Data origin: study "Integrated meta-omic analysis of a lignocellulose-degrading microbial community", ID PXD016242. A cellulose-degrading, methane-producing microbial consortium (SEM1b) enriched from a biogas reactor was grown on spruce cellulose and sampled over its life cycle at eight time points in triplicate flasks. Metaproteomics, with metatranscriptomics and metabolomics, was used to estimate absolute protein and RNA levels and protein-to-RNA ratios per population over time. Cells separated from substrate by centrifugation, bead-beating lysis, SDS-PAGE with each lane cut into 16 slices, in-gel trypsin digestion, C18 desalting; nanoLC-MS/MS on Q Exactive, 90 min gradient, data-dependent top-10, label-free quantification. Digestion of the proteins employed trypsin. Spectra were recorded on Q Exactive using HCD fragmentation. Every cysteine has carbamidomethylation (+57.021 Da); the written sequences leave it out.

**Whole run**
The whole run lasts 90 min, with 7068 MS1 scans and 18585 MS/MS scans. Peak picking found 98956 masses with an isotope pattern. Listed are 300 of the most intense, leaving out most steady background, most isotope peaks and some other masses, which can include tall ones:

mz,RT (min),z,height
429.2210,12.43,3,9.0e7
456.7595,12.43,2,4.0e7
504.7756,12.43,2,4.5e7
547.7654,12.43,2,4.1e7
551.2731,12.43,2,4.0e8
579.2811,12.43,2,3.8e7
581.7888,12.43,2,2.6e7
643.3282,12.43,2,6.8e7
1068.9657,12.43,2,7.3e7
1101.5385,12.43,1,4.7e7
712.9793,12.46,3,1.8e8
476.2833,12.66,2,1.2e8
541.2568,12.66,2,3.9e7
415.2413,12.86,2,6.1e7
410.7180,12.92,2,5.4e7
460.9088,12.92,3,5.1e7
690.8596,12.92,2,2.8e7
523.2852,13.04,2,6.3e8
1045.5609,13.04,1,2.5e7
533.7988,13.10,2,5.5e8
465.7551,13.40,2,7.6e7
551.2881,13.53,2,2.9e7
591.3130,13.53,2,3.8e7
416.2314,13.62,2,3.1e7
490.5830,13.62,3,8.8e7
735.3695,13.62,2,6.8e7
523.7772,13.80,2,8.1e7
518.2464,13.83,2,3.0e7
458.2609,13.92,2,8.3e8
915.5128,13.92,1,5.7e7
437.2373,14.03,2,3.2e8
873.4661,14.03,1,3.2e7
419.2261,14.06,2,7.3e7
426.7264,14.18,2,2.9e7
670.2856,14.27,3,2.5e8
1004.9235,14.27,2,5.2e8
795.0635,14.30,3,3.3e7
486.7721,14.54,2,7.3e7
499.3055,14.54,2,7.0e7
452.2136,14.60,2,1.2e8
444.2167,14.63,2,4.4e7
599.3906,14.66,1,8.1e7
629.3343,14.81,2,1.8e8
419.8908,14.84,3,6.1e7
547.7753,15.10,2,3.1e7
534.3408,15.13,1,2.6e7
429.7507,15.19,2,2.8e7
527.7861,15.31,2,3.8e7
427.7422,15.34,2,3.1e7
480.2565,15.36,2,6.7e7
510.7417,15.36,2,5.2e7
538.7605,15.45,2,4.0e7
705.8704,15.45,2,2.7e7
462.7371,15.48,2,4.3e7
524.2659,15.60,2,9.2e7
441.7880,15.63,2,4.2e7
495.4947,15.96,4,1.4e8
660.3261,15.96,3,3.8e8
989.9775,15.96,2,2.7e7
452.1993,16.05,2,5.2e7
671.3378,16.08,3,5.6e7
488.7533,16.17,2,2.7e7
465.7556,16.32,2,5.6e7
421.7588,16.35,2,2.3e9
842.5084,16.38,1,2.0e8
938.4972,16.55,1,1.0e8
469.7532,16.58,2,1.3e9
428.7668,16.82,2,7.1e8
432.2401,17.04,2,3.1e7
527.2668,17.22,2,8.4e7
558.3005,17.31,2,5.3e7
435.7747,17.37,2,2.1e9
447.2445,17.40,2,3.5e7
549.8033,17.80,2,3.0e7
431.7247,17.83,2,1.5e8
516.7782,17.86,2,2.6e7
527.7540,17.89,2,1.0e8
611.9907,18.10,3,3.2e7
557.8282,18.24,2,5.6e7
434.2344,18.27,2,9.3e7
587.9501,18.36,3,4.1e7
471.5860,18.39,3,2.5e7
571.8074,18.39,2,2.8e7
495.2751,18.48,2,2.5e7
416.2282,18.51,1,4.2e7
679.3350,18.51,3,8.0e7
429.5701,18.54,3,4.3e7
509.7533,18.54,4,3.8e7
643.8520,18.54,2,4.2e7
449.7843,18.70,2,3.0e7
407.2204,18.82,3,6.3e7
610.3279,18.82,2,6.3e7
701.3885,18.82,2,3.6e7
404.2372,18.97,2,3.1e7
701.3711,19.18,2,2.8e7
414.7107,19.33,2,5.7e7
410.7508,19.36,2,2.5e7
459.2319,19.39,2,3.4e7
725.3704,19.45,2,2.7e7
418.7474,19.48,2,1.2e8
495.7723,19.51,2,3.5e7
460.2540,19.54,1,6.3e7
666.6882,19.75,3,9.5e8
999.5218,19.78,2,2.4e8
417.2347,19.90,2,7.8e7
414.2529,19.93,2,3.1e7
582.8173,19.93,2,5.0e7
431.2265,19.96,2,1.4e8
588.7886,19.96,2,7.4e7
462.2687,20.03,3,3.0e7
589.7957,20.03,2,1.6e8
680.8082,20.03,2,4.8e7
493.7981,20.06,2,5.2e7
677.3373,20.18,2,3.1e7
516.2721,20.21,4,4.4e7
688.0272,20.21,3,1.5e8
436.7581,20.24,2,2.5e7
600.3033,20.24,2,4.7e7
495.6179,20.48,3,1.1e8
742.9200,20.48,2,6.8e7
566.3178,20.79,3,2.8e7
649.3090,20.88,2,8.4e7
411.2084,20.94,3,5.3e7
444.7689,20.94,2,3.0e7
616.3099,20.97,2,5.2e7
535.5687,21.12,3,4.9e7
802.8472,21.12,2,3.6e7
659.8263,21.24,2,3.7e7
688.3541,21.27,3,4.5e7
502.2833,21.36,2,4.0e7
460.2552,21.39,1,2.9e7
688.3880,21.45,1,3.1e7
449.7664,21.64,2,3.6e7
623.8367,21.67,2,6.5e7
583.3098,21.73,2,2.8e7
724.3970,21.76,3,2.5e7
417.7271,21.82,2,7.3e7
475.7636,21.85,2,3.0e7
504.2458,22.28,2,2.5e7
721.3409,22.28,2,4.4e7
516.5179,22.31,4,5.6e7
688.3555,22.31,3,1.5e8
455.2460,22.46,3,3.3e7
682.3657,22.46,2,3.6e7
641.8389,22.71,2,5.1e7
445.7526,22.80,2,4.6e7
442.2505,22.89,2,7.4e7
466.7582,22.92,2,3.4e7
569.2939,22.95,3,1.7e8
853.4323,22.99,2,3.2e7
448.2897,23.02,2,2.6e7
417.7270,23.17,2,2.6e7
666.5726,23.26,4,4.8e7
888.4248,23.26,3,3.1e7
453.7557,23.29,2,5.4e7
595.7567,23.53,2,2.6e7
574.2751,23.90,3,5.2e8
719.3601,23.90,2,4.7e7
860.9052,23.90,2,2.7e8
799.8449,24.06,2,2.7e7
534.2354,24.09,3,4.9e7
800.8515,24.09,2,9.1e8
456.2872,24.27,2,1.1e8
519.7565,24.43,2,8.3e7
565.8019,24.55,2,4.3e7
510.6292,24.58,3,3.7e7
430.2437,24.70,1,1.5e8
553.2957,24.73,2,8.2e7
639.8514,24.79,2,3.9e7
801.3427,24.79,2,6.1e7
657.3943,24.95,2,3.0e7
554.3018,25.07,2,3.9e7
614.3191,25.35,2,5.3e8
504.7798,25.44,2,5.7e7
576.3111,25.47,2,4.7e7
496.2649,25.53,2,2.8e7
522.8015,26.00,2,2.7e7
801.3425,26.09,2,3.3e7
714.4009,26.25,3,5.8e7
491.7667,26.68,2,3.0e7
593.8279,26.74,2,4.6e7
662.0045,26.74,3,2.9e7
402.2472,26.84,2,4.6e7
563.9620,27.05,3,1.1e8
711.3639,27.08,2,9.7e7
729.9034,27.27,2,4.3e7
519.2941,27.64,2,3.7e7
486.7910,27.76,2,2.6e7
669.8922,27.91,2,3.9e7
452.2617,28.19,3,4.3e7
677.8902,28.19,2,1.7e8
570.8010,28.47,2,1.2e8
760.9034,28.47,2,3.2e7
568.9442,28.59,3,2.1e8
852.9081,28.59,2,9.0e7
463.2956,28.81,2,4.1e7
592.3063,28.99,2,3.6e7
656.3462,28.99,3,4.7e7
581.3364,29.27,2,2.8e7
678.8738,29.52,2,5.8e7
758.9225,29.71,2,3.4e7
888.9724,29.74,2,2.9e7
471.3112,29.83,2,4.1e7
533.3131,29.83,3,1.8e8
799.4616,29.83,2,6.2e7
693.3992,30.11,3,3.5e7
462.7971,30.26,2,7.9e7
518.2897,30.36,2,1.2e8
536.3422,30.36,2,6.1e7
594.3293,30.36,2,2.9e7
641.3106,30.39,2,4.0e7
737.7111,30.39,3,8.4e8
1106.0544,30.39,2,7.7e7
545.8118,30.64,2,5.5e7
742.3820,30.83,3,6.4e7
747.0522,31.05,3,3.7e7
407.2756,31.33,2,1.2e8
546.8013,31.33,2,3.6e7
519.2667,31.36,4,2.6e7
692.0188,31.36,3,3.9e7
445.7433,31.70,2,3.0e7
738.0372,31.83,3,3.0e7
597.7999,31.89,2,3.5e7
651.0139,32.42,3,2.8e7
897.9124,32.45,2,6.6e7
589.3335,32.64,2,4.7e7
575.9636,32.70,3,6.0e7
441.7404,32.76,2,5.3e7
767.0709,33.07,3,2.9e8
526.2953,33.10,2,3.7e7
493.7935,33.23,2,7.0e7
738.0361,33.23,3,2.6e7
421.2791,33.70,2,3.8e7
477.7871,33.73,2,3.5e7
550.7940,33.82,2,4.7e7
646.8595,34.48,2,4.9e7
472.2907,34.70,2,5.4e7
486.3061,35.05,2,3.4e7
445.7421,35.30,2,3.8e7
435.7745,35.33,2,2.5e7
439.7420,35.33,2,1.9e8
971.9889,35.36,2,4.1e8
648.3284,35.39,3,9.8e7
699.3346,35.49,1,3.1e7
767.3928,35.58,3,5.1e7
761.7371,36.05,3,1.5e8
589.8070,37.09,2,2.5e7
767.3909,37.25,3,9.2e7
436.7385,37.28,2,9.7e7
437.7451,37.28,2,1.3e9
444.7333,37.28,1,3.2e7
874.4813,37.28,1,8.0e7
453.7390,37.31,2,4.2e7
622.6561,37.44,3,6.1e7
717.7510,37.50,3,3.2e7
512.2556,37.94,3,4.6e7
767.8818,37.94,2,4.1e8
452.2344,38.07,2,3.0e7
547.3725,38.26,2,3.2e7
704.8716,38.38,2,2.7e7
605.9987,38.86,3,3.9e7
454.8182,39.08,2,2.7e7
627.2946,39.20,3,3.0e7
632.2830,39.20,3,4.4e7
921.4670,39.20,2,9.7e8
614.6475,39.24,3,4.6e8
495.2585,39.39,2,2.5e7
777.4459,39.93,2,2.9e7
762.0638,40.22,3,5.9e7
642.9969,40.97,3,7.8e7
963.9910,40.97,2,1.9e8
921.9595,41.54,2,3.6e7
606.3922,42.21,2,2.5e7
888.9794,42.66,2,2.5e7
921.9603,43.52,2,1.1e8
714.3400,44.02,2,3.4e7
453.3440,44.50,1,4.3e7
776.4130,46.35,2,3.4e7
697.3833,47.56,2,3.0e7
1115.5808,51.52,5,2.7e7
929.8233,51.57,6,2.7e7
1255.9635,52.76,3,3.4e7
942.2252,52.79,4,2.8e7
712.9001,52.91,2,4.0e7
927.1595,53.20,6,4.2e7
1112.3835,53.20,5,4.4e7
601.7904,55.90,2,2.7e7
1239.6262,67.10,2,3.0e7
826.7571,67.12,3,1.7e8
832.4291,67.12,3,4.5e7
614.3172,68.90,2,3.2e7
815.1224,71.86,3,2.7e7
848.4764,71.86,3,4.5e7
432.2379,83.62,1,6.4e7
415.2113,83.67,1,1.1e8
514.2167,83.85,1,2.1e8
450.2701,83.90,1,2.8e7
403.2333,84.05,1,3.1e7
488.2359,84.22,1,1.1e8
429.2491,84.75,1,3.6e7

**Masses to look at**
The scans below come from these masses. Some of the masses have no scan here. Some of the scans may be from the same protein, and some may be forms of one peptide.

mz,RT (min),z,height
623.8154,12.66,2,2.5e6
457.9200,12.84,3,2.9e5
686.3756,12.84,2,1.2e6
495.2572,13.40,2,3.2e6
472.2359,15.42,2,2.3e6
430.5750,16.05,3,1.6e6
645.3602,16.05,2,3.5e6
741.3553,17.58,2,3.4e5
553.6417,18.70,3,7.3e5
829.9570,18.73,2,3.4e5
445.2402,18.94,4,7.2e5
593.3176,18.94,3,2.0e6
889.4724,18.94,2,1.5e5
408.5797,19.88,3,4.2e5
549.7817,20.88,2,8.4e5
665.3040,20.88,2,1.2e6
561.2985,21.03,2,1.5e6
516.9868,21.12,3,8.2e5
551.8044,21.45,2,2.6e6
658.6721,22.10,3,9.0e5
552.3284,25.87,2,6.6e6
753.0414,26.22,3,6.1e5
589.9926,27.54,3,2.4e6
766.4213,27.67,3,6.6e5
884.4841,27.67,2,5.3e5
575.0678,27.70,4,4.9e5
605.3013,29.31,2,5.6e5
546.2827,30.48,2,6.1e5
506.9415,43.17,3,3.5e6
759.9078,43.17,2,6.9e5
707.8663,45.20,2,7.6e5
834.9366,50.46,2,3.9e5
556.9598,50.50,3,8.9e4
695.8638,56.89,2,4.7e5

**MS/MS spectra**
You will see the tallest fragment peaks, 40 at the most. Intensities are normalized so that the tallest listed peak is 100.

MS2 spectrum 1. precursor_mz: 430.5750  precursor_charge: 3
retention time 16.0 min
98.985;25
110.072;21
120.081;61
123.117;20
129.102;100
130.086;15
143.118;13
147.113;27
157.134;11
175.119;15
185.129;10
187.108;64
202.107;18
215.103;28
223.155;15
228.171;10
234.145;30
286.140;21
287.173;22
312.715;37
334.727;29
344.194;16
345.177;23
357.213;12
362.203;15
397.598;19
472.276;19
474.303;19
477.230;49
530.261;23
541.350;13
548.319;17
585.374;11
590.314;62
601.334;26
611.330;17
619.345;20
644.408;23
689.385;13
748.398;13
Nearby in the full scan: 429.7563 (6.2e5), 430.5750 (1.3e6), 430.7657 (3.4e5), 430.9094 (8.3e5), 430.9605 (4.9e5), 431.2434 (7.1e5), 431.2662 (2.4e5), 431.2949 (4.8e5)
Interpreted peaks:
mz,ion
120.081,imm F
129.102,y1-H2O+
130.086,y1-NH3+
147.113,y1+
228.171,b2+
234.145,y2+
344.194,y3-H2O+
345.177,y3-NH3+
357.213,b3+
362.203,y3+
477.230,y4+
590.314,y5+
601.334,b5+
689.385,y6+
Call: VKEPFVIDQSK
Confidence: confident, 99%
Protein: NADH dehydrogenase (Quinone) (Cthe_0429, A3DCI8, Acetivibrio thermocellus)

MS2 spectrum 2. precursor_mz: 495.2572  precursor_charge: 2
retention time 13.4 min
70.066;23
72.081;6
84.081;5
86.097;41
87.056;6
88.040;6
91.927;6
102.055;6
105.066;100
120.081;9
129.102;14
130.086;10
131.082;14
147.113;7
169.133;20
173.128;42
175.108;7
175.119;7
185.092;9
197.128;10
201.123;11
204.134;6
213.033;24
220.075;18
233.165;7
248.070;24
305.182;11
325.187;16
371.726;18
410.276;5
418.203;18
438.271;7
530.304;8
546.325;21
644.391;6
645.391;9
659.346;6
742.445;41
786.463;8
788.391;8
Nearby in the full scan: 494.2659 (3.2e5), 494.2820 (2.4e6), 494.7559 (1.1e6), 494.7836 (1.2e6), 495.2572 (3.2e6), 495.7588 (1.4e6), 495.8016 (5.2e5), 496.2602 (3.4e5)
Interpreted peaks:
mz,ion
70.066,imm P
72.081,imm V
84.081,imm K-NH3
86.097,imm L/I
129.102,y1-H2O+
130.086,y1-NH3+
147.113,y1+
204.134,y2+
220.075,a2+
248.070,b2+
305.182,y3+
325.187,int(PVGA)
371.726,y8++
438.271,int(PVGAI)
546.325,y6+
645.391,y7+
742.445,y8+
Call: SCPVGAITGK
Confidence: confident, 99%
Protein: NADH dehydrogenase (Quinone) (Cthe_0429, A3DCI8, Acetivibrio thermocellus)

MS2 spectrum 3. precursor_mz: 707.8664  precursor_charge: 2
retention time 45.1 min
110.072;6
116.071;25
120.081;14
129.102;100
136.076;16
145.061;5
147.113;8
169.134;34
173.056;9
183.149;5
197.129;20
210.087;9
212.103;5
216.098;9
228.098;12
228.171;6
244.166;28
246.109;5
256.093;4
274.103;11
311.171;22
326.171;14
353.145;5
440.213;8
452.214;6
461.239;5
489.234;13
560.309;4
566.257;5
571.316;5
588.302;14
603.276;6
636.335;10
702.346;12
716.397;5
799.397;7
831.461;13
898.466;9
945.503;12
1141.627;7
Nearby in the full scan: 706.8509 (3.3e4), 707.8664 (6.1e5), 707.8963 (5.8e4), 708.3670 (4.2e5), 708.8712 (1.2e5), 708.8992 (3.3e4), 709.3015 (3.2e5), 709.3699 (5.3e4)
Interpreted peaks:
mz,ion
116.071,y1+
136.076,imm Y
145.061,a2+
173.056,b2+
244.166,y2+
246.109,a3+
256.093,b3-H2O+
274.103,b3+
311.171,int(PVN)
326.171,int(PLD)
353.145,b4-H2O+
440.213,int(NPLD)
452.214,b5-H2O+
489.234,int(PLDY)
566.257,b6-H2O+
571.316,y10++
588.302,int(PLDYV)
636.335,int(PVNPLD)
716.397,y6-H2O+
831.461,y7+
945.503,y8+
1141.627,y10+
Call: N(+0.98)GTPVNPLDYVKP
Confidence: confident, 98%
Protein: Peptidase M23 (Cthe_1858, A3DGK0, Acetivibrio thermocellus)

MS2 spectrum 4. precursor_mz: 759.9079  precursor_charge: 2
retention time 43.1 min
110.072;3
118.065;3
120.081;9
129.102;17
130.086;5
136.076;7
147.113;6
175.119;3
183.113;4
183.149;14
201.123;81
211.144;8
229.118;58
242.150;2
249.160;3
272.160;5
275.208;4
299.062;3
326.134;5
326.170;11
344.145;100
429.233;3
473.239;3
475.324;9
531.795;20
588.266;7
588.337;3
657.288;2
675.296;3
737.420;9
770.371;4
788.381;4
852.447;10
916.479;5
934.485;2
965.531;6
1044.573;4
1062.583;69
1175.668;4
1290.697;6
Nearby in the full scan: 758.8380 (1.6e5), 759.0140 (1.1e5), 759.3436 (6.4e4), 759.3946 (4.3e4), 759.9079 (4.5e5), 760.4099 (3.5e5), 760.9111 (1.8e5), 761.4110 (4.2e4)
Interpreted peaks:
mz,ion
120.081,imm F
129.102,y1-H2O+
130.086,y1-NH3+
147.113,y1+
183.149,int(LP-CO)
201.123,a2+
211.144,int(LP)
229.118,b2+
275.208,y2+
326.134,b3-H2O+
326.170,int(DLP)
344.145,b3+
473.239,int(PLDF)
475.324,y4+
531.795,y9++
588.266,int(PLDFD)
588.337,y10++
675.296,int(PLDFDS)
737.420,y6+
852.447,y7+
965.531,y8+
1044.573,y9-H2O+
1062.583,y9+
1175.668,y10+
1290.697,y11+
Call: DLDLPLDFDSLKK
Confidence: confident, 99%
Protein: NADH dehydrogenase (Quinone) (Cthe_0429, A3DCI8, Acetivibrio thermocellus)

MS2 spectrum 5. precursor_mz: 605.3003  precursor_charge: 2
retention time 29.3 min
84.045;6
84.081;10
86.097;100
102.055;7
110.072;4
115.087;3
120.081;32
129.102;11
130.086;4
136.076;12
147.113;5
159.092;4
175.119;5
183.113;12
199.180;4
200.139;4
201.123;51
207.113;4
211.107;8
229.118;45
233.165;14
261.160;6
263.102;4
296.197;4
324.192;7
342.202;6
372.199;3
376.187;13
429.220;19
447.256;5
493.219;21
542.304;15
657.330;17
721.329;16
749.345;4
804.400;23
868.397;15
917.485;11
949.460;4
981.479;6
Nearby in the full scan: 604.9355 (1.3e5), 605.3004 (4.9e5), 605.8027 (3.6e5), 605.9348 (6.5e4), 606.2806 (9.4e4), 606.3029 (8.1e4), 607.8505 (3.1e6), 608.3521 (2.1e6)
Interpreted peaks:
mz,ion
84.045,imm E-H2O
86.097,imm L/I
102.055,a1+
120.081,imm F
175.119,y1+
201.123,a2+
211.107,b2-H2O+
229.118,b2+
233.165,int(IF-CO)
261.160,int(IF)
263.102,int(FD)
324.192,b3-H2O+
342.202,b3+
372.199,y4-CH4SO+
376.187,int(IFD)
429.220,y5-CH4SO+
493.219,y5+
542.304,y6-CH4SO+
657.330,y7-CH4SO+
721.329,y7+
804.400,y8-CH4SO+
868.397,y8+
917.485,y9-CH4SO+
981.479,y9+
Call: EVIFDIGGGM(+15.99)R
Confidence: leaning, 80%
Protein: NADH dehydrogenase (Quinone) (Cthe_0429, A3DCI8, Acetivibrio thermocellus), if the peptide is right

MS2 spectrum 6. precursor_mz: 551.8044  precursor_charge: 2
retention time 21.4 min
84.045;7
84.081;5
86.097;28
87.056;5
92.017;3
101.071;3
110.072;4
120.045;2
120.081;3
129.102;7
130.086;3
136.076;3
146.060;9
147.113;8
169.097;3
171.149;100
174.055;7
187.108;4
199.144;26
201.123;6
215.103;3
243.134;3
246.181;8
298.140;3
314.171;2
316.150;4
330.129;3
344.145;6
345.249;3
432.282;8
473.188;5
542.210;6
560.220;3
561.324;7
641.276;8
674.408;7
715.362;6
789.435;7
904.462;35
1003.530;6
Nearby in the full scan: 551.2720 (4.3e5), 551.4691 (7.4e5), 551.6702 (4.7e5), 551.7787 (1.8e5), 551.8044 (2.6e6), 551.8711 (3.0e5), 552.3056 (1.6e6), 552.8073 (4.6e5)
Interpreted peaks:
mz,ion
84.045,imm E-H2O
84.081,imm K-NH3
86.097,imm L/I
129.102,y1-H2O+
130.086,y1-NH3+
147.113,y1+
169.097,int(SV-H2O)
171.149,a2+
187.108,int(SV)
199.144,b2+
215.103,int(VD)
243.134,int(IE)
246.181,y2+
298.140,int(ESV-H2O)
314.171,b3+
316.150,int(ESV)
330.129,int(VDD)
344.145,int(DDI)
345.249,y3+
432.282,y4+
473.188,int(DDIE)
561.324,y5+
674.408,y6+
789.435,y7+
904.462,y8+
1003.530,y9+
Call: VVDDIESVVK
Confidence: confident, 99%
Protein: tRNA (Guanine-N(1)-)-methyltransferase (M1G-methyltransferase) (TRNA [GM37] methyltransferase) (COPRO5265_0703, B5Y8F4, Coprothermobacter proteolyticus)

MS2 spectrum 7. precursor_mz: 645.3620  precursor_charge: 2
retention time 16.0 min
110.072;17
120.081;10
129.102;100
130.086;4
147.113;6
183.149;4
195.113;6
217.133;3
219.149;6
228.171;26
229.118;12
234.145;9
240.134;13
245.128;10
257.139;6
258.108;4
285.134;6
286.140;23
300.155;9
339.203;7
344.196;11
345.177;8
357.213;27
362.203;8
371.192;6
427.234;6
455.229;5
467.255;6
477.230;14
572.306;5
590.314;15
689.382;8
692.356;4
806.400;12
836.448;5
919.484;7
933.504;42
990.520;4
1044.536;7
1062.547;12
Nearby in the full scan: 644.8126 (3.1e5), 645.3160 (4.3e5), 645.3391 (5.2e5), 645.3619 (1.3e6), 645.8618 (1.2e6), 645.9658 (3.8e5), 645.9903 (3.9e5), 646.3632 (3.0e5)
The same neutral mass as scan 1, in a different charge state and at about the same time. Recurring here: that scan's b2+, b3+, y1+, y2+, y3+, y4+, y5+ and y6+.
Interpreted peaks:
mz,ion
120.081,imm F
129.102,y1-H2O+
130.086,y1-NH3+
147.113,y1+
217.133,int(PF-CO)
228.171,b2+
234.145,y2+
245.128,int(PF)
339.203,b3-H2O+
344.196,y3-H2O+
345.177,y3-NH3+
357.213,b3+
362.203,y3+
467.255,y8++
477.230,y4+
572.306,b10++
590.314,y5+
689.382,y6+
836.448,y7+
933.504,y8+
1044.536,y9-H2O+
1062.547,y9+
Call: VKEPFVIDQSK
Confidence: confident, 99%
Protein: NADH dehydrogenase (Quinone) (Cthe_0429, A3DCI8, Acetivibrio thermocellus)
Likely co-fragmented peptide: IDAAINTVSTER [z=2] - b2+ 229.118, b3+ 300.155, b4+ 371.192, y6+ 692.356, y7+ 806.400, y8+ 919.484, y9+ 990.520

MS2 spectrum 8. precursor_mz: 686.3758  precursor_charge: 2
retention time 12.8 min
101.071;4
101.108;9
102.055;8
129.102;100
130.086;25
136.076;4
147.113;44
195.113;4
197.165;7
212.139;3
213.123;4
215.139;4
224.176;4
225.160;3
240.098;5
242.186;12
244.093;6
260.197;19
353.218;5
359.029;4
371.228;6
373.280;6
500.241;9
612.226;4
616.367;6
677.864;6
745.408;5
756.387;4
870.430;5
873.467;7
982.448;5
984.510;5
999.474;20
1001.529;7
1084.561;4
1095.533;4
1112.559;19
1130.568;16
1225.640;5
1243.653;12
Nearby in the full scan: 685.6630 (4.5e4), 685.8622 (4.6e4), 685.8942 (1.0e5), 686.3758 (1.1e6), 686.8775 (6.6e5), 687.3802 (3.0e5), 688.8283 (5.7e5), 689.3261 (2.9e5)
Interpreted peaks:
mz,ion
101.071,imm Q
101.108,a1+
102.055,imm E
129.102,y1-H2O+
130.086,y1-NH3+
147.113,y1+
224.176,b2-H2O+
225.160,b2-NH3+
242.186,b2+
244.093,int(EN)
260.197,y2+
353.218,b3-H2O+
371.228,b3+
373.280,y3+
500.241,b8++
616.367,y5+
677.864,p-NH3++
745.408,y6+
756.387,b6+
870.430,b7+
873.467,y7+
982.448,b8-NH3+
999.474,b8+
1001.529,y8+
1084.561,a9+
1095.533,b9-NH3+
1112.559,b9+
1130.568,y9+
1225.640,b10+
1243.653,y10+
Call: KLEQQENELIK
Confidence: confident, 99%
Protein: Peptidase M23 (Cthe_1858, A3DGK0, Acetivibrio thermocellus)

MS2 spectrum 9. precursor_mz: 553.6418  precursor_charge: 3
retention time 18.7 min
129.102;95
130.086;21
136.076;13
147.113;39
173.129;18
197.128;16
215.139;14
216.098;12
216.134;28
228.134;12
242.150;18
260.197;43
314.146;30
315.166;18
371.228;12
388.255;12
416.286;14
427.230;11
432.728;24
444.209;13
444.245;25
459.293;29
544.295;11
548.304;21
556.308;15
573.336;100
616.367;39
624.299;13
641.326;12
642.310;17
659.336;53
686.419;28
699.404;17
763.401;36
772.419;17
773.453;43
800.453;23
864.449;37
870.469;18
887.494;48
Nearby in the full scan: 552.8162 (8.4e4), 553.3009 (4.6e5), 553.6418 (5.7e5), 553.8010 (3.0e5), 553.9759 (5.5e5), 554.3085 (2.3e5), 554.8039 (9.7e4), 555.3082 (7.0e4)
Interpreted peaks:
mz,ion
129.102,y1-H2O+
130.086,y1-NH3+
147.113,y1+
216.098,int(SQ)
216.134,b2+
228.134,int(IN)
260.197,y2+
314.146,int(NAQ)
315.166,int(INS)
371.228,y3-NH3+
388.255,y3+
427.230,int(INAQ)
444.209,int(LDSQ)
444.245,b4+
459.293,y4+
556.308,y5-NH3+
573.336,y5+
641.326,b6-H2O+
642.310,b6-NH3+
659.336,b6+
686.419,y6+
772.419,b7+
773.453,y7+
870.469,y8-NH3+
887.494,y8+
Call: SKLDSQINSINAQLK
Confidence: confident, 99%
Protein: Peptidase M23 (Cthe_1858, A3DGK0, Acetivibrio thermocellus)
Likely co-fragmented peptide: AGLTM(+15.99)AEGVLK [z=2] - b3+ 242.150, y4+ 416.286, y6+ 616.367, y7+ 763.401, y8+ 864.449

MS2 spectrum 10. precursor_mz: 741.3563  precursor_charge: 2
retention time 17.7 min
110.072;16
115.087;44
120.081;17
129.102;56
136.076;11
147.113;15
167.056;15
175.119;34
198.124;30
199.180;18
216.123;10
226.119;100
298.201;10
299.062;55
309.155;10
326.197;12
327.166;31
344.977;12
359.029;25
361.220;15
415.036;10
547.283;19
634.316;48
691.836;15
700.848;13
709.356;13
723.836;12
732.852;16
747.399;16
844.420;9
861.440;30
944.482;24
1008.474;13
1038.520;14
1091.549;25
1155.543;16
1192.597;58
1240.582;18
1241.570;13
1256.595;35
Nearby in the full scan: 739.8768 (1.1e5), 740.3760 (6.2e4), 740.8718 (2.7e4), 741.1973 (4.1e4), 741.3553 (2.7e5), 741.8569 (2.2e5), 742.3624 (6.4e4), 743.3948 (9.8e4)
Interpreted peaks: none
Call: unassigned

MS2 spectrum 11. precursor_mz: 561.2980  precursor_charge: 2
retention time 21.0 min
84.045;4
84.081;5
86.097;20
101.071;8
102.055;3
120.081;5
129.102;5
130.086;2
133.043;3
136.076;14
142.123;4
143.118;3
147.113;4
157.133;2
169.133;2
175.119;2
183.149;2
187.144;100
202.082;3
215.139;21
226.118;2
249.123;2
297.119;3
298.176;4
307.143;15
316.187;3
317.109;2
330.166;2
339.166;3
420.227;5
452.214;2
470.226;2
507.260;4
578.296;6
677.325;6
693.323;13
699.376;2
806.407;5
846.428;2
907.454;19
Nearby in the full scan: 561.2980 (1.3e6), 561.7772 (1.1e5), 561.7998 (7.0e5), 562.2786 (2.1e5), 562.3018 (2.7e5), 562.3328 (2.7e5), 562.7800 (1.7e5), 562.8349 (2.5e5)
Interpreted peaks:
mz,ion
84.081,imm K-NH3
86.097,imm L/I
129.102,y1-H2O+
130.086,y1-NH3+
133.043,imm C(cam)
147.113,y1+
187.144,a2+
215.139,b2+
298.176,b3-H2O+
307.143,y2+
316.187,b3+
330.166,int(TID)
420.227,y3+
507.260,y4+
578.296,y5+
693.323,y6+
806.407,y7+
907.454,y8+
Call: TITIDASLCK
Confidence: confident, 99%
Protein: NADH dehydrogenase (Quinone) (Cthe_0429, A3DCI8, Acetivibrio thermocellus)

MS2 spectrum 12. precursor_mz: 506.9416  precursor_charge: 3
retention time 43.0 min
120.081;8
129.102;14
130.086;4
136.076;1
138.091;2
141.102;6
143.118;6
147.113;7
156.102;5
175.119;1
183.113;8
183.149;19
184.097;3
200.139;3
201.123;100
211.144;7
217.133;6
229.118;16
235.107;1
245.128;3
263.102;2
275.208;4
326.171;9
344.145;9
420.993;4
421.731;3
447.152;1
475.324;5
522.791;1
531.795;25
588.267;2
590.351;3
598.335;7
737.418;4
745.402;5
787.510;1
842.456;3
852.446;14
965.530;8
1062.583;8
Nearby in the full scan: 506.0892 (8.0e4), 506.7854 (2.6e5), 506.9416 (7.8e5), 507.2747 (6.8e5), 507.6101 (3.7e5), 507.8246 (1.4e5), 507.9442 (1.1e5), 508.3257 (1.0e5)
Same neutral mass as scan 4, in a different charge state and at about the same time. Shared peaks include scan 4's y1+, y2+, y4+, y6+, y7+, y8+, y9+ and y9++.
Interpreted peaks:
mz,ion
120.081,imm F
129.102,y1-H2O+
130.086,y1-NH3+
147.113,y1+
183.149,int(LP-CO)
201.123,a2+
211.144,int(LP)
229.118,b2+
235.107,int(DF-CO)
263.102,int(DF)
275.208,y2+
326.171,int(DLP)
344.145,b3+
475.324,y4+
522.791,y9-H2O++
531.795,y9++
588.267,int(PLDFD)
590.351,y5+
737.418,y6+
852.446,y7+
965.530,y8+
1062.583,y9+
Call: DLDLPLDFDSLKK
Confidence: confident, 99%
Protein: NADH dehydrogenase (Quinone) (Cthe_0429, A3DCI8, Acetivibrio thermocellus)

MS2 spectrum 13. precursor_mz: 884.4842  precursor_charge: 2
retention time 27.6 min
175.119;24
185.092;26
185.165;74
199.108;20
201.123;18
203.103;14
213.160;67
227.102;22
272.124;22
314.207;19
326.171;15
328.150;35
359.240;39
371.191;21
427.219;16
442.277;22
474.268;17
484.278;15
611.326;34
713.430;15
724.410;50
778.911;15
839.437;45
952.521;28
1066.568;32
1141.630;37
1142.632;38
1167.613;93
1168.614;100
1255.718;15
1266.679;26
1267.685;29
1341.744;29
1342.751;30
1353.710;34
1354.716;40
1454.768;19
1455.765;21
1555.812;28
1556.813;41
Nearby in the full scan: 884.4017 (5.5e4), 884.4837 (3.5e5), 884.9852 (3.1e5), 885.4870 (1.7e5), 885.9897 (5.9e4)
Interpreted peaks:
mz,ion
175.119,y1+
185.092,int(TT-H2O)
185.165,a2+
201.123,int(VT)
203.103,int(TT)
213.160,b2+
314.207,b3+
359.240,y3+
474.268,y4+
484.278,b5-H2O+
611.326,y5+
724.410,y6+
839.437,y7+
952.521,y8+
1066.568,y9+
1167.613,y10+
1168.614,y10+ isotope
1266.679,y11+
1267.685,y11+ isotope
1353.710,y12+
1354.716,y12+ isotope
1454.768,y13+
1455.765,y13+ isotope
1555.812,y14+
1556.813,y14+ isotope
Call: IVTTSVTNLDIHDIAR
Confidence: confident, 99%
Protein: tRNA (Guanine-N(1)-)-methyltransferase (M1G-methyltransferase) (TRNA [GM37] methyltransferase) (COPRO5265_0703, B5Y8F4, Coprothermobacter proteolyticus)

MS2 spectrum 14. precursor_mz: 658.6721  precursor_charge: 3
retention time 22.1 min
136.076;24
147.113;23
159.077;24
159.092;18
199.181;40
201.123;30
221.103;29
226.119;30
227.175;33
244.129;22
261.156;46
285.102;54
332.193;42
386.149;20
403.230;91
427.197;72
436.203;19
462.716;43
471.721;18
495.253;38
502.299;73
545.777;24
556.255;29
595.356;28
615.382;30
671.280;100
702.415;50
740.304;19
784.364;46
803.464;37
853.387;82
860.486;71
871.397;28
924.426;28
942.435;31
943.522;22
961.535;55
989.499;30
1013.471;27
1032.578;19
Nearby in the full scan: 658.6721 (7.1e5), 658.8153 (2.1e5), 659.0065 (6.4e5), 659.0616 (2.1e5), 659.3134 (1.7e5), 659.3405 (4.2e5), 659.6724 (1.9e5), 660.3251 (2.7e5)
Interpreted peaks:
mz,ion
147.113,y1+
159.077,int(TG)
201.123,int(IS)
221.103,b2-CH4SO+
244.129,y2-NH3+
261.156,y2+
285.102,b2+
332.193,y3+
386.149,b3+
403.230,y4+
427.197,b8-H2O++
436.203,b8++
462.716,b9-H2O++
471.721,b9++
502.299,y5+
556.255,b5+
615.382,y6+
671.280,b6+
702.415,y7+
784.364,b7+
803.464,y8+
853.387,b8-H2O+
860.486,y9+
871.397,b8+
924.426,b9-H2O+
942.435,b9+
943.522,y10-H2O+
961.535,y10+
1013.471,b10+
1032.578,y11+
Call: M(+15.99)HTGIDISAATGTSIVAANK
Confidence: confident, 99%
Protein: Peptidase M23 (Cthe_1858, A3DGK0, Acetivibrio thermocellus)

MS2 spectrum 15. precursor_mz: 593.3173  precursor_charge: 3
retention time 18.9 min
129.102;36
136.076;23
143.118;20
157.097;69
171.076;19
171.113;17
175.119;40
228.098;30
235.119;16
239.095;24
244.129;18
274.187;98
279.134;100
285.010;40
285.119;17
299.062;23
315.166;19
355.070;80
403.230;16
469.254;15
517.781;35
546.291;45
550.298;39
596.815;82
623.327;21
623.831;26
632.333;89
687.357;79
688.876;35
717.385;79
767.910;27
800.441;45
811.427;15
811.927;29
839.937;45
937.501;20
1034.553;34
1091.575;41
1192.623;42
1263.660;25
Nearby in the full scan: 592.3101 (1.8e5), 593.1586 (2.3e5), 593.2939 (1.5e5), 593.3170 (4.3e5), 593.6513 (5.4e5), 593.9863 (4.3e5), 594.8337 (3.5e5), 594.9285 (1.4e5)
Interpreted peaks:
mz,ion
129.102,a2+
143.118,int(GL-CO)
157.097,b2+
171.113,int(GL)
175.119,y1+
235.119,int(PH)
244.129,b3+
274.187,y2+
403.230,y3+
469.254,y7++
517.781,y8++
546.291,b12++
550.298,y4+
596.815,y10++
623.327,y11-H2O++
623.831,y11-H2O++ isotope
632.333,y11++
688.876,y12++
717.385,y13++
767.910,y14++
800.441,y6+
811.427,y15++
811.927,y15++ isotope
839.937,y16++
937.501,y7+
1034.553,y8+
1091.575,b12+
1192.623,y10+
1263.660,y11+
Call: VGSTGLATGPHLHFEVR
Confidence: confident, 99%
Protein: Peptidase M23 (Cthe_1858, A3DGK0, Acetivibrio thermocellus)

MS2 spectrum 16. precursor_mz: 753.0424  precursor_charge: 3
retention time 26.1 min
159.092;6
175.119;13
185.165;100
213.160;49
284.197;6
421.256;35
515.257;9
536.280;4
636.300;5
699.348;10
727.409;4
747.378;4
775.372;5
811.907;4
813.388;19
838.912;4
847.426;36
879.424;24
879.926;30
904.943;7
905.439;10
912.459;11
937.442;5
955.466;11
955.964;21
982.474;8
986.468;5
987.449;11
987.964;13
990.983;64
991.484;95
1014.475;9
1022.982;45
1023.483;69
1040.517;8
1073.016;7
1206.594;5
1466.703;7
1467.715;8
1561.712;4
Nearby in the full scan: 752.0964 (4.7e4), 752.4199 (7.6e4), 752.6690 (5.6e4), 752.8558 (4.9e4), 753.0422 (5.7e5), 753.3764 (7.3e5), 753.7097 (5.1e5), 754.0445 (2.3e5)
Interpreted peaks:
mz,ion
175.119,y1+
185.165,a2+
213.160,b2+
284.197,b3+
421.256,y3+
536.280,y4+
699.348,y5+
727.409,b7+
813.388,y6+
847.426,y14-CH4SO++
879.424,y14++
879.926,y14++ isotope
912.459,y7+
990.983,y17-CH4SO++
991.484,y17-CH4SO++ isotope
1014.475,y17-NH3++
1022.982,y17++
1023.483,y17++ isotope
1206.594,y10-CH4SO+
1466.703,y12-CH4SO+
1467.715,y12-CH4SO+ isotope
Call: LVATDARPYPNM(+15.99)VNYDFVR
Confidence: confident, 99%
Protein: tRNA (Guanine-N(1)-)-methyltransferase (M1G-methyltransferase) (TRNA [GM37] methyltransferase) (COPRO5265_0703, B5Y8F4, Coprothermobacter proteolyticus)

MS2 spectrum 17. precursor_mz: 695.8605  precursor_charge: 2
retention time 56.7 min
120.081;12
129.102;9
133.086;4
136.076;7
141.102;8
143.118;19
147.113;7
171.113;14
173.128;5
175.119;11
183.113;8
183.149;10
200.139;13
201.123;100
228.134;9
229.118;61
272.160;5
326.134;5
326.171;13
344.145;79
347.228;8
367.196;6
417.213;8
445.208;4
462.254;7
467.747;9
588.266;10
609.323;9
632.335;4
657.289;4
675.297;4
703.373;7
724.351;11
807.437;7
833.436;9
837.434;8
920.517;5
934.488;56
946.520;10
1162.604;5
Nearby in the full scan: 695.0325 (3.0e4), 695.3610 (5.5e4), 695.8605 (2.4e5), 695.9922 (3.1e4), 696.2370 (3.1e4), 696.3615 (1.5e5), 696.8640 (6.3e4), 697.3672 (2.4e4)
Against scan 4, the neutral mass is about 128.09 Da lighter. The peaks in common include scan 4's b2+, b3+ and y1+. Moved by the same mass: that scan's y4+ to 347.228 (y3+ here), y6+ to 609.323 (y5+ here), y7+ to 724.351 (y6+ here), y8+ to 837.434 (y7+ here), y9+ to 934.488 (y8+ here).
Interpreted peaks:
mz,ion
120.081,imm F
129.102,y1-H2O+
147.113,y1+
201.123,a2+
229.118,b2+
326.134,b3-H2O+
326.171,int(DLP)
344.145,b3+
347.228,y3+
462.254,y4+
467.747,y8++
588.266,int(PLDFD)
609.323,y5+
675.297,int(PLDFDS)
724.351,y6+
837.434,y7+
934.488,y8+
1162.604,y10+
Call: DLDLPLDFDSLK
Confidence: confident, 99%
Protein: NADH dehydrogenase (Quinone) (Cthe_0429, A3DCI8, Acetivibrio thermocellus)

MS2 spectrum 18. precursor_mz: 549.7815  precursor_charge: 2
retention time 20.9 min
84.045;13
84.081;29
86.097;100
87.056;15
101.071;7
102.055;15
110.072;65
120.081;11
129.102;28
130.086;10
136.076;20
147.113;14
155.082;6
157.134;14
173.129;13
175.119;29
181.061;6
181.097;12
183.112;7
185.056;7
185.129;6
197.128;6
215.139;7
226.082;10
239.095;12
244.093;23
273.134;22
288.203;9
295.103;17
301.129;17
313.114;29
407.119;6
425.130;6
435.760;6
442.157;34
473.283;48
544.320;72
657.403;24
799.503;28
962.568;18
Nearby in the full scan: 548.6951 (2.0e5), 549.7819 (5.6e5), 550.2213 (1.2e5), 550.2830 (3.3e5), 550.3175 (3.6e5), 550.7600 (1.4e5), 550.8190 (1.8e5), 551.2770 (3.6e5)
Interpreted peaks:
mz,ion
84.045,a1+
86.097,imm L/I
87.056,imm N
101.071,imm Q
102.055,imm E
157.134,int(LA-CO)
175.119,y1+
181.061,b2-H2O+
185.129,int(LA)
226.082,int(NE-H2O)
244.093,int(NE)
288.203,y2+
295.103,b3-H2O+
313.114,b3+
425.130,b4-NH3+
442.157,b4+
473.283,y4+
544.320,y5+
657.403,y6+
Call: (-17.03)-QSNELAGQIR
Confidence: confident, 99%
Protein: Peptidase M23 (Cthe_1858, A3DGK0, Acetivibrio thermocellus)

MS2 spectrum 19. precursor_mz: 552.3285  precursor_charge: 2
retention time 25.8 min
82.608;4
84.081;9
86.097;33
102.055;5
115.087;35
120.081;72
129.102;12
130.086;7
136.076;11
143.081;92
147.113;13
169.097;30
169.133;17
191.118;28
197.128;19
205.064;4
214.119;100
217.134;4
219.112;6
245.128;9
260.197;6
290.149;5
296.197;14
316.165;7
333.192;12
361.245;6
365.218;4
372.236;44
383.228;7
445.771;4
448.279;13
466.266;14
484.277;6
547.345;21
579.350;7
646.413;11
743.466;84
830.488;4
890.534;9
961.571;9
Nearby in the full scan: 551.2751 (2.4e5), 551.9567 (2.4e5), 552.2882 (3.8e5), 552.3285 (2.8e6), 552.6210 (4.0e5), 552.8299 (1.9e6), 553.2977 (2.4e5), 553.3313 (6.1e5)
Interpreted peaks:
mz,ion
84.081,imm K-NH3
86.097,imm L/I
115.087,a2+
120.081,imm F
129.102,y1-H2O+
130.086,y1-NH3+
143.081,b2+
147.113,y1+
169.133,int(PV-CO)
191.118,int(AF-CO)
197.128,int(PV)
214.119,b3+
217.134,int(FP-CO)
219.112,int(AF)
245.128,int(FP)
260.197,y2+
290.149,int(AAF)
296.197,int(PVV)
316.165,int(AFP)
361.245,y3+
372.236,y7++
383.228,int(PVVS)
445.771,y8++
448.279,y4+
484.277,int(PVVST)
547.345,y5+
646.413,y6+
743.466,y7+
890.534,y8+
961.571,y9+
Call: AAAFPVVSTIK
Confidence: confident, 99%
Protein: NADH dehydrogenase (Quinone) (Cthe_0429, A3DCI8, Acetivibrio thermocellus)

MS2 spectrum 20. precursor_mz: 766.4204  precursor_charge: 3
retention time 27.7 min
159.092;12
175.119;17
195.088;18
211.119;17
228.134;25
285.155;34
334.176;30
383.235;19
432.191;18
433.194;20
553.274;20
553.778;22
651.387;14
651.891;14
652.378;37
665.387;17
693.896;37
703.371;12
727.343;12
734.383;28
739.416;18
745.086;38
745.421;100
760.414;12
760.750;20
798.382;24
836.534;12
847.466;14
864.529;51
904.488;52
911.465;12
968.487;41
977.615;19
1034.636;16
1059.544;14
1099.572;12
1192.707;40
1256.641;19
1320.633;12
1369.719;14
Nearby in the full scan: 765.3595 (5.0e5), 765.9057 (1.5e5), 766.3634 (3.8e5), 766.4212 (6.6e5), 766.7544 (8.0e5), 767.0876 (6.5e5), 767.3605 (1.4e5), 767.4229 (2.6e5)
Interpreted peaks:
mz,ion
175.119,y1+
195.088,int(GH)
211.119,b2-NH3+
383.235,b7++
553.274,y9++
553.778,y9++ isotope
652.378,b6+
665.387,b13++
693.896,b14++
727.343,y5+
734.383,y6-CH4SO+
745.086,p-CH4SO+++
745.421,p-CH4SO+++ isotope
760.414,p-H2O+++
760.750,p-NH3+++
798.382,y6+
836.534,a8+
847.466,y7-CH4SO+
864.529,b8+
904.488,y8-CH4SO+
911.465,y7+
968.487,y8+
977.615,b9+
1034.636,b10+
1192.707,b12+
1256.641,y12-CH4SO+
1320.633,y12+
1369.719,y13-CH4SO+
Call: AREPVVLVLGTGHGIAYEM(+15.99)IR
Confidence: confident, 99%
Protein: tRNA (Guanine-N(1)-)-methyltransferase (M1G-methyltransferase) (TRNA [GM37] methyltransferase) (COPRO5265_0703, B5Y8F4, Coprothermobacter proteolyticus)

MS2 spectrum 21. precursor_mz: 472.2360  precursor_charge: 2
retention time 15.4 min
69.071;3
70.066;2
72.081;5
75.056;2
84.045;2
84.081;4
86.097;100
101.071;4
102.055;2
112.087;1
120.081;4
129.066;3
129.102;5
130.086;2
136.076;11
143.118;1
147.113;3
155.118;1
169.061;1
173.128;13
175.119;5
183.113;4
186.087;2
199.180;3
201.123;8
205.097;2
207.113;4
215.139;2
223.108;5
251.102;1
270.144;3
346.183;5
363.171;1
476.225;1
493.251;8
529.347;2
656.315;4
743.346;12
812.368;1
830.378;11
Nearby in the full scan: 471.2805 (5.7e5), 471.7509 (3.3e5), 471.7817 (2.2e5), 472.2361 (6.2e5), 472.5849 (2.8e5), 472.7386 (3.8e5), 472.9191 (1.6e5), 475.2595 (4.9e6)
Interpreted peaks:
mz,ion
86.097,imm L/I
112.087,imm R-NH3
120.081,imm F
136.076,imm Y
173.128,a2+
175.119,y1+
183.113,b2-H2O+
201.123,b2+
205.097,int(FG)
223.108,int(SY-CO)
251.102,int(SY)
270.144,b3-H2O+
346.183,y3+
363.171,y6-H2O++
476.225,y4-NH3+
493.251,y4+
656.315,y5+
743.346,y6+
812.368,y7-H2O+
830.378,y7+
Call: ISSYFGNR
Confidence: confident, 99%
Protein: Peptidase M23 (Cthe_1858, A3DGK0, Acetivibrio thermocellus)

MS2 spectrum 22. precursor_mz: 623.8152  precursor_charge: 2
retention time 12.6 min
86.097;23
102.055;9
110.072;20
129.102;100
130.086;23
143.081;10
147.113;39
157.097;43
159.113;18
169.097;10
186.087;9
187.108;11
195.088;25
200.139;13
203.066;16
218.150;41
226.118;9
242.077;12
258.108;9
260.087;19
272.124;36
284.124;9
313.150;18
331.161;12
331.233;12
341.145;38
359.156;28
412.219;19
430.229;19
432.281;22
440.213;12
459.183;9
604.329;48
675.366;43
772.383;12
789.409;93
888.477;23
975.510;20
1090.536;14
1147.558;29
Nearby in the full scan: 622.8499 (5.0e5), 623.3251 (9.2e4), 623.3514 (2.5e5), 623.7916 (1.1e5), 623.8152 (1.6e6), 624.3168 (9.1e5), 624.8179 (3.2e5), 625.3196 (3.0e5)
Interpreted peaks:
mz,ion
86.097,imm L/I
129.102,a2+
130.086,y1-NH3+
147.113,y1+
157.097,b2+
159.113,int(SV-CO)
169.097,int(SV-H2O)
186.087,int(NA)
187.108,int(SV)
200.139,y2-H2O+
203.066,int(DS)
218.150,y2+
242.077,int(GDS-H2O)
260.087,int(GDS)
272.124,b3+
331.161,a4+
331.233,y3+
341.145,b4-H2O+
359.156,b4+
432.281,y4+
440.213,b5-H2O+
604.329,y6+
675.366,y7+
772.383,y8-NH3+
789.409,y8+
888.477,y9+
975.510,y10+
1090.536,y11+
1147.558,y12+
Call: VGDSVNAGDTIAK
Confidence: fairly confident, 90%
Protein: Peptidase M23 (Cthe_1858, A3DGK0, Acetivibrio thermocellus)

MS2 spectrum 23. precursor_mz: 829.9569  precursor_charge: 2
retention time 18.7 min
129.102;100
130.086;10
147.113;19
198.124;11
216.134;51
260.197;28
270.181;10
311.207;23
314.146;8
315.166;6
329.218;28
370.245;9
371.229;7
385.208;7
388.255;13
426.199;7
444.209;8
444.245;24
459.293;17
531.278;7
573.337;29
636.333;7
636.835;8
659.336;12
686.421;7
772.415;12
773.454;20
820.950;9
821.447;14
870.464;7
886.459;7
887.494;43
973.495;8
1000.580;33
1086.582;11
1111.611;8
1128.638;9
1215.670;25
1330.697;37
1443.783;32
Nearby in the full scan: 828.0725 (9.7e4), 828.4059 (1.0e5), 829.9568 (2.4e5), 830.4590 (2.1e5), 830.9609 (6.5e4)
Same neutral mass as scan 9, in a different charge state and at about the same time. The peaks in common include scan 9's y1+, y2+, y3+, y4+, y5+, y6+, y7+ and y8+.
Interpreted peaks:
mz,ion
129.102,y1-H2O+
130.086,y1-NH3+
147.113,y1+
198.124,b2-H2O+
216.134,b2+
260.197,y2+
311.207,b3-H2O+
314.146,int(NAQ)
315.166,int(INS)
329.218,b3+
370.245,y3-H2O+
371.229,y3-NH3+
388.255,y3+
444.209,int(LDSQ)
444.245,b4+
459.293,y4+
531.278,b5+
573.337,y5+
636.333,b12++
636.835,b12++ isotope
659.336,b6+
686.421,y6+
772.415,b7+
773.454,y7+
820.950,p-H2O++
821.447,p-NH3++
870.464,y8-NH3+
886.459,b8+
887.494,y8+
973.495,b9+
1000.580,y9+
1086.582,b10+
1111.611,y10-NH3+
1128.638,y10+
1215.670,y11+
1330.697,y12+
1443.783,y13+
Call: SKLDSQINSINAQLK
Confidence: confident, 99%
Protein: Peptidase M23 (Cthe_1858, A3DGK0, Acetivibrio thermocellus)

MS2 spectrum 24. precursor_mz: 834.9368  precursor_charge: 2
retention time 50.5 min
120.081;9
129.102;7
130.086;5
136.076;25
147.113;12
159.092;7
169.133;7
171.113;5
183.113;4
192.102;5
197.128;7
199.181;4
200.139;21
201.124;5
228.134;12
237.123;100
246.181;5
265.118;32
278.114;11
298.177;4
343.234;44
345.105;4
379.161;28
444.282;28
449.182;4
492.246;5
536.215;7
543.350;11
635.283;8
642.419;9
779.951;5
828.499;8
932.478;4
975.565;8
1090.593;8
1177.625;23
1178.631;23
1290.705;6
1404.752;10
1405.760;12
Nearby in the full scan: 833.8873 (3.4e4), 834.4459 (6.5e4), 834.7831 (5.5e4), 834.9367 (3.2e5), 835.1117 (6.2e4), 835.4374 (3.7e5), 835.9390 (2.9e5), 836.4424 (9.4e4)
Interpreted peaks:
mz,ion
120.081,imm F
129.102,y1-H2O+
130.086,y1-NH3+
136.076,imm Y
147.113,y1+
159.092,imm W
169.133,int(PV-CO)
183.113,int(LS-H2O)
197.128,int(PV)
200.139,int(NL-CO)
201.124,int(LS)
228.134,int(NL)
237.123,a2+
246.181,y2+
265.118,b2+
278.114,int(YN)
298.177,int(VTP)
343.234,y3+
379.161,b3+
444.282,y4+
449.182,int(DFW)
492.246,b4+
536.215,int(SDFW)
543.350,y5+
642.419,y6+
828.499,y7+
975.565,y8+
1090.593,y9+
1177.625,y10+
1178.631,y10+ isotope
1290.705,y11+
1404.752,y12+
1405.760,y12+ isotope
Call: TYNLSDFWVVTPVK
Confidence: confident, 99%
Protein: tRNA (Guanine-N(1)-)-methyltransferase (M1G-methyltransferase) (TRNA [GM37] methyltransferase) (COPRO5265_0703, B5Y8F4, Coprothermobacter proteolyticus)

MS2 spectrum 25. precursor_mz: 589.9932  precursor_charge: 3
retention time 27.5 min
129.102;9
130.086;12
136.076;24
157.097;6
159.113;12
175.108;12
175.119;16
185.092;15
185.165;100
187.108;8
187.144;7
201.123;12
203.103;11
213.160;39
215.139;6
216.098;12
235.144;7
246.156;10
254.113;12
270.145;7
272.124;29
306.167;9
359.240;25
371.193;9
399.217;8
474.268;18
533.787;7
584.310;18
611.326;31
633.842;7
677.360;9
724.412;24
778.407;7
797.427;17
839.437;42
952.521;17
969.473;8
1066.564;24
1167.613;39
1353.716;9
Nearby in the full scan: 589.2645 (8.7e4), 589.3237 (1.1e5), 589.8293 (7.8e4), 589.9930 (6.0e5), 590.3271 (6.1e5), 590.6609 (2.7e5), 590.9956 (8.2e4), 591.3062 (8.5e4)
The same neutral mass as scan 13, in a different charge state and at about the same time. The peaks in common include scan 13's y4+, y5+, y6+, y7+, y8+, y9+, y10+ and y12+.
Interpreted peaks:
mz,ion
159.113,int(SV-CO)
175.108,int(TT-CO)
175.119,y1+
185.092,int(TT-H2O)
185.165,a2+
187.108,int(SV)
201.123,int(VT)
203.103,int(TT)
213.160,b2+
216.098,int(TN)
246.156,y2+
306.167,y5++
359.240,y3+
474.268,y4+
533.787,y9++
584.310,y10++
611.326,y5+
633.842,y11++
677.360,y12++
724.412,y6+
778.407,y14++
797.427,b15++
839.437,y7+
952.521,y8+
1066.564,y9+
1167.613,y10+
1353.716,y12+
Call: IVTTSVTNLDIHDIAR
Confidence: confident, 99%
Protein: tRNA (Guanine-N(1)-)-methyltransferase (M1G-methyltransferase) (TRNA [GM37] methyltransferase) (COPRO5265_0703, B5Y8F4, Coprothermobacter proteolyticus)

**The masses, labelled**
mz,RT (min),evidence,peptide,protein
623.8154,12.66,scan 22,VGDSVNAGDTIAK,Peptidase M23 (A3DGK0)
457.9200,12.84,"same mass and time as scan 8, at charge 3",KLEQQENELIK,Peptidase M23 (A3DGK0)
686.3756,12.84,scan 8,KLEQQENELIK,Peptidase M23 (A3DGK0)
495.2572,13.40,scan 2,SCPVGAITGK,NADH dehydrogenase (Quinone) (A3DCI8)
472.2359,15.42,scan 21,ISSYFGNR,Peptidase M23 (A3DGK0)
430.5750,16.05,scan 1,VKEPFVIDQSK,NADH dehydrogenase (Quinone) (A3DCI8)
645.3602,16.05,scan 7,VKEPFVIDQSK,NADH dehydrogenase (Quinone) (A3DCI8)
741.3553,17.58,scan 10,unknown,-
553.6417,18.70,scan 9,SKLDSQINSINAQLK,Peptidase M23 (A3DGK0)
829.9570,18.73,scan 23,SKLDSQINSINAQLK,Peptidase M23 (A3DGK0)
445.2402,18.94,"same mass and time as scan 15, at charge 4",VGSTGLATGPHLHFEVR,Peptidase M23 (A3DGK0)
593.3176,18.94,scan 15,VGSTGLATGPHLHFEVR,Peptidase M23 (A3DGK0)
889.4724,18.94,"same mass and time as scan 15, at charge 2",VGSTGLATGPHLHFEVR,Peptidase M23 (A3DGK0)
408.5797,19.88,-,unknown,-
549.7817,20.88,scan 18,(-17.03)-QSNELAGQIR,Peptidase M23 (A3DGK0)
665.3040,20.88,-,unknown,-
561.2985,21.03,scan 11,TITIDASLCK,NADH dehydrogenase (Quinone) (A3DCI8)
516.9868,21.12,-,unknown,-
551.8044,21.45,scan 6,VVDDIESVVK,tRNA (Guanine-N(1)-)-methyltransferase (M1G-methyltransferase) (TRNA [GM37] methyltransferase) (B5Y8F4)
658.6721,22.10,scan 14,M(+15.99)HTGIDISAATGTSIVAANK,Peptidase M23 (A3DGK0)
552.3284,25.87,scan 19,AAAFPVVSTIK,NADH dehydrogenase (Quinone) (A3DCI8)
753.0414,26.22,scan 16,LVATDARPYPNM(+15.99)VNYDFVR,tRNA (Guanine-N(1)-)-methyltransferase (M1G-methyltransferase) (TRNA [GM37] methyltransferase) (B5Y8F4)
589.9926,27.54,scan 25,IVTTSVTNLDIHDIAR,tRNA (Guanine-N(1)-)-methyltransferase (M1G-methyltransferase) (TRNA [GM37] methyltransferase) (B5Y8F4)
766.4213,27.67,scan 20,AREPVVLVLGTGHGIAYEM(+15.99)IR,tRNA (Guanine-N(1)-)-methyltransferase (M1G-methyltransferase) (TRNA [GM37] methyltransferase) (B5Y8F4)
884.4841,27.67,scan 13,IVTTSVTNLDIHDIAR,tRNA (Guanine-N(1)-)-methyltransferase (M1G-methyltransferase) (TRNA [GM37] methyltransferase) (B5Y8F4)
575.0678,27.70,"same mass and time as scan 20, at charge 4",AREPVVLVLGTGHGIAYEM(+15.99)IR,tRNA (Guanine-N(1)-)-methyltransferase (M1G-methyltransferase) (TRNA [GM37] methyltransferase) (B5Y8F4)
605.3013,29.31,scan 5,EVIFDIGGGM(+15.99)R (uncertain),"NADH dehydrogenase (Quinone) (A3DCI8), if the peptide is right"
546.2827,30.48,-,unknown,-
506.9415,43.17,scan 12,DLDLPLDFDSLKK,NADH dehydrogenase (Quinone) (A3DCI8)
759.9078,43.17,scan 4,DLDLPLDFDSLKK,NADH dehydrogenase (Quinone) (A3DCI8)
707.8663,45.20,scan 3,N(+0.98)GTPVNPLDYVKP,Peptidase M23 (A3DGK0)
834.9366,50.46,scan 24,TYNLSDFWVVTPVK,tRNA (Guanine-N(1)-)-methyltransferase (M1G-methyltransferase) (TRNA [GM37] methyltransferase) (B5Y8F4)
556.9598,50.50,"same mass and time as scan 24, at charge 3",TYNLSDFWVVTPVK,tRNA (Guanine-N(1)-)-methyltransferase (M1G-methyltransferase) (TRNA [GM37] methyltransferase) (B5Y8F4)
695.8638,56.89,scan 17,DLDLPLDFDSLK,NADH dehydrogenase (Quinone) (A3DCI8)

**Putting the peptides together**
- Scans 1, 2, 4, 7, 11, 12, 17 and 19: 6 peptides of NADH dehydrogenase (Quinone) (Cthe_0429, A3DCI8, Acetivibrio thermocellus). These scans cover residues 435-447, 533-543, 568-577 and 585-605 of its 624 residues. Scan 5 may belong here too.
- Scans 3, 8, 9, 14, 15, 18, 21, 22 and 23: 8 peptides of Peptidase M23 (Cthe_1858, A3DGK0, Acetivibrio thermocellus). These scans cover residues 200-235, 258-265, 275-294, 332-361 and 363-375 of its 375 residues.
- Scans 6, 13, 16, 20, 24 and 25: 5 peptides of tRNA (Guanine-N(1)-)-methyltransferase (M1G-methyltransferase) (TRNA [GM37] methyltransferase) (COPRO5265_0703, B5Y8F4, Coprothermobacter proteolyticus). These scans cover residues 26-41, 45-58, 92-101, 113-131 and 136-156 of its 192 residues.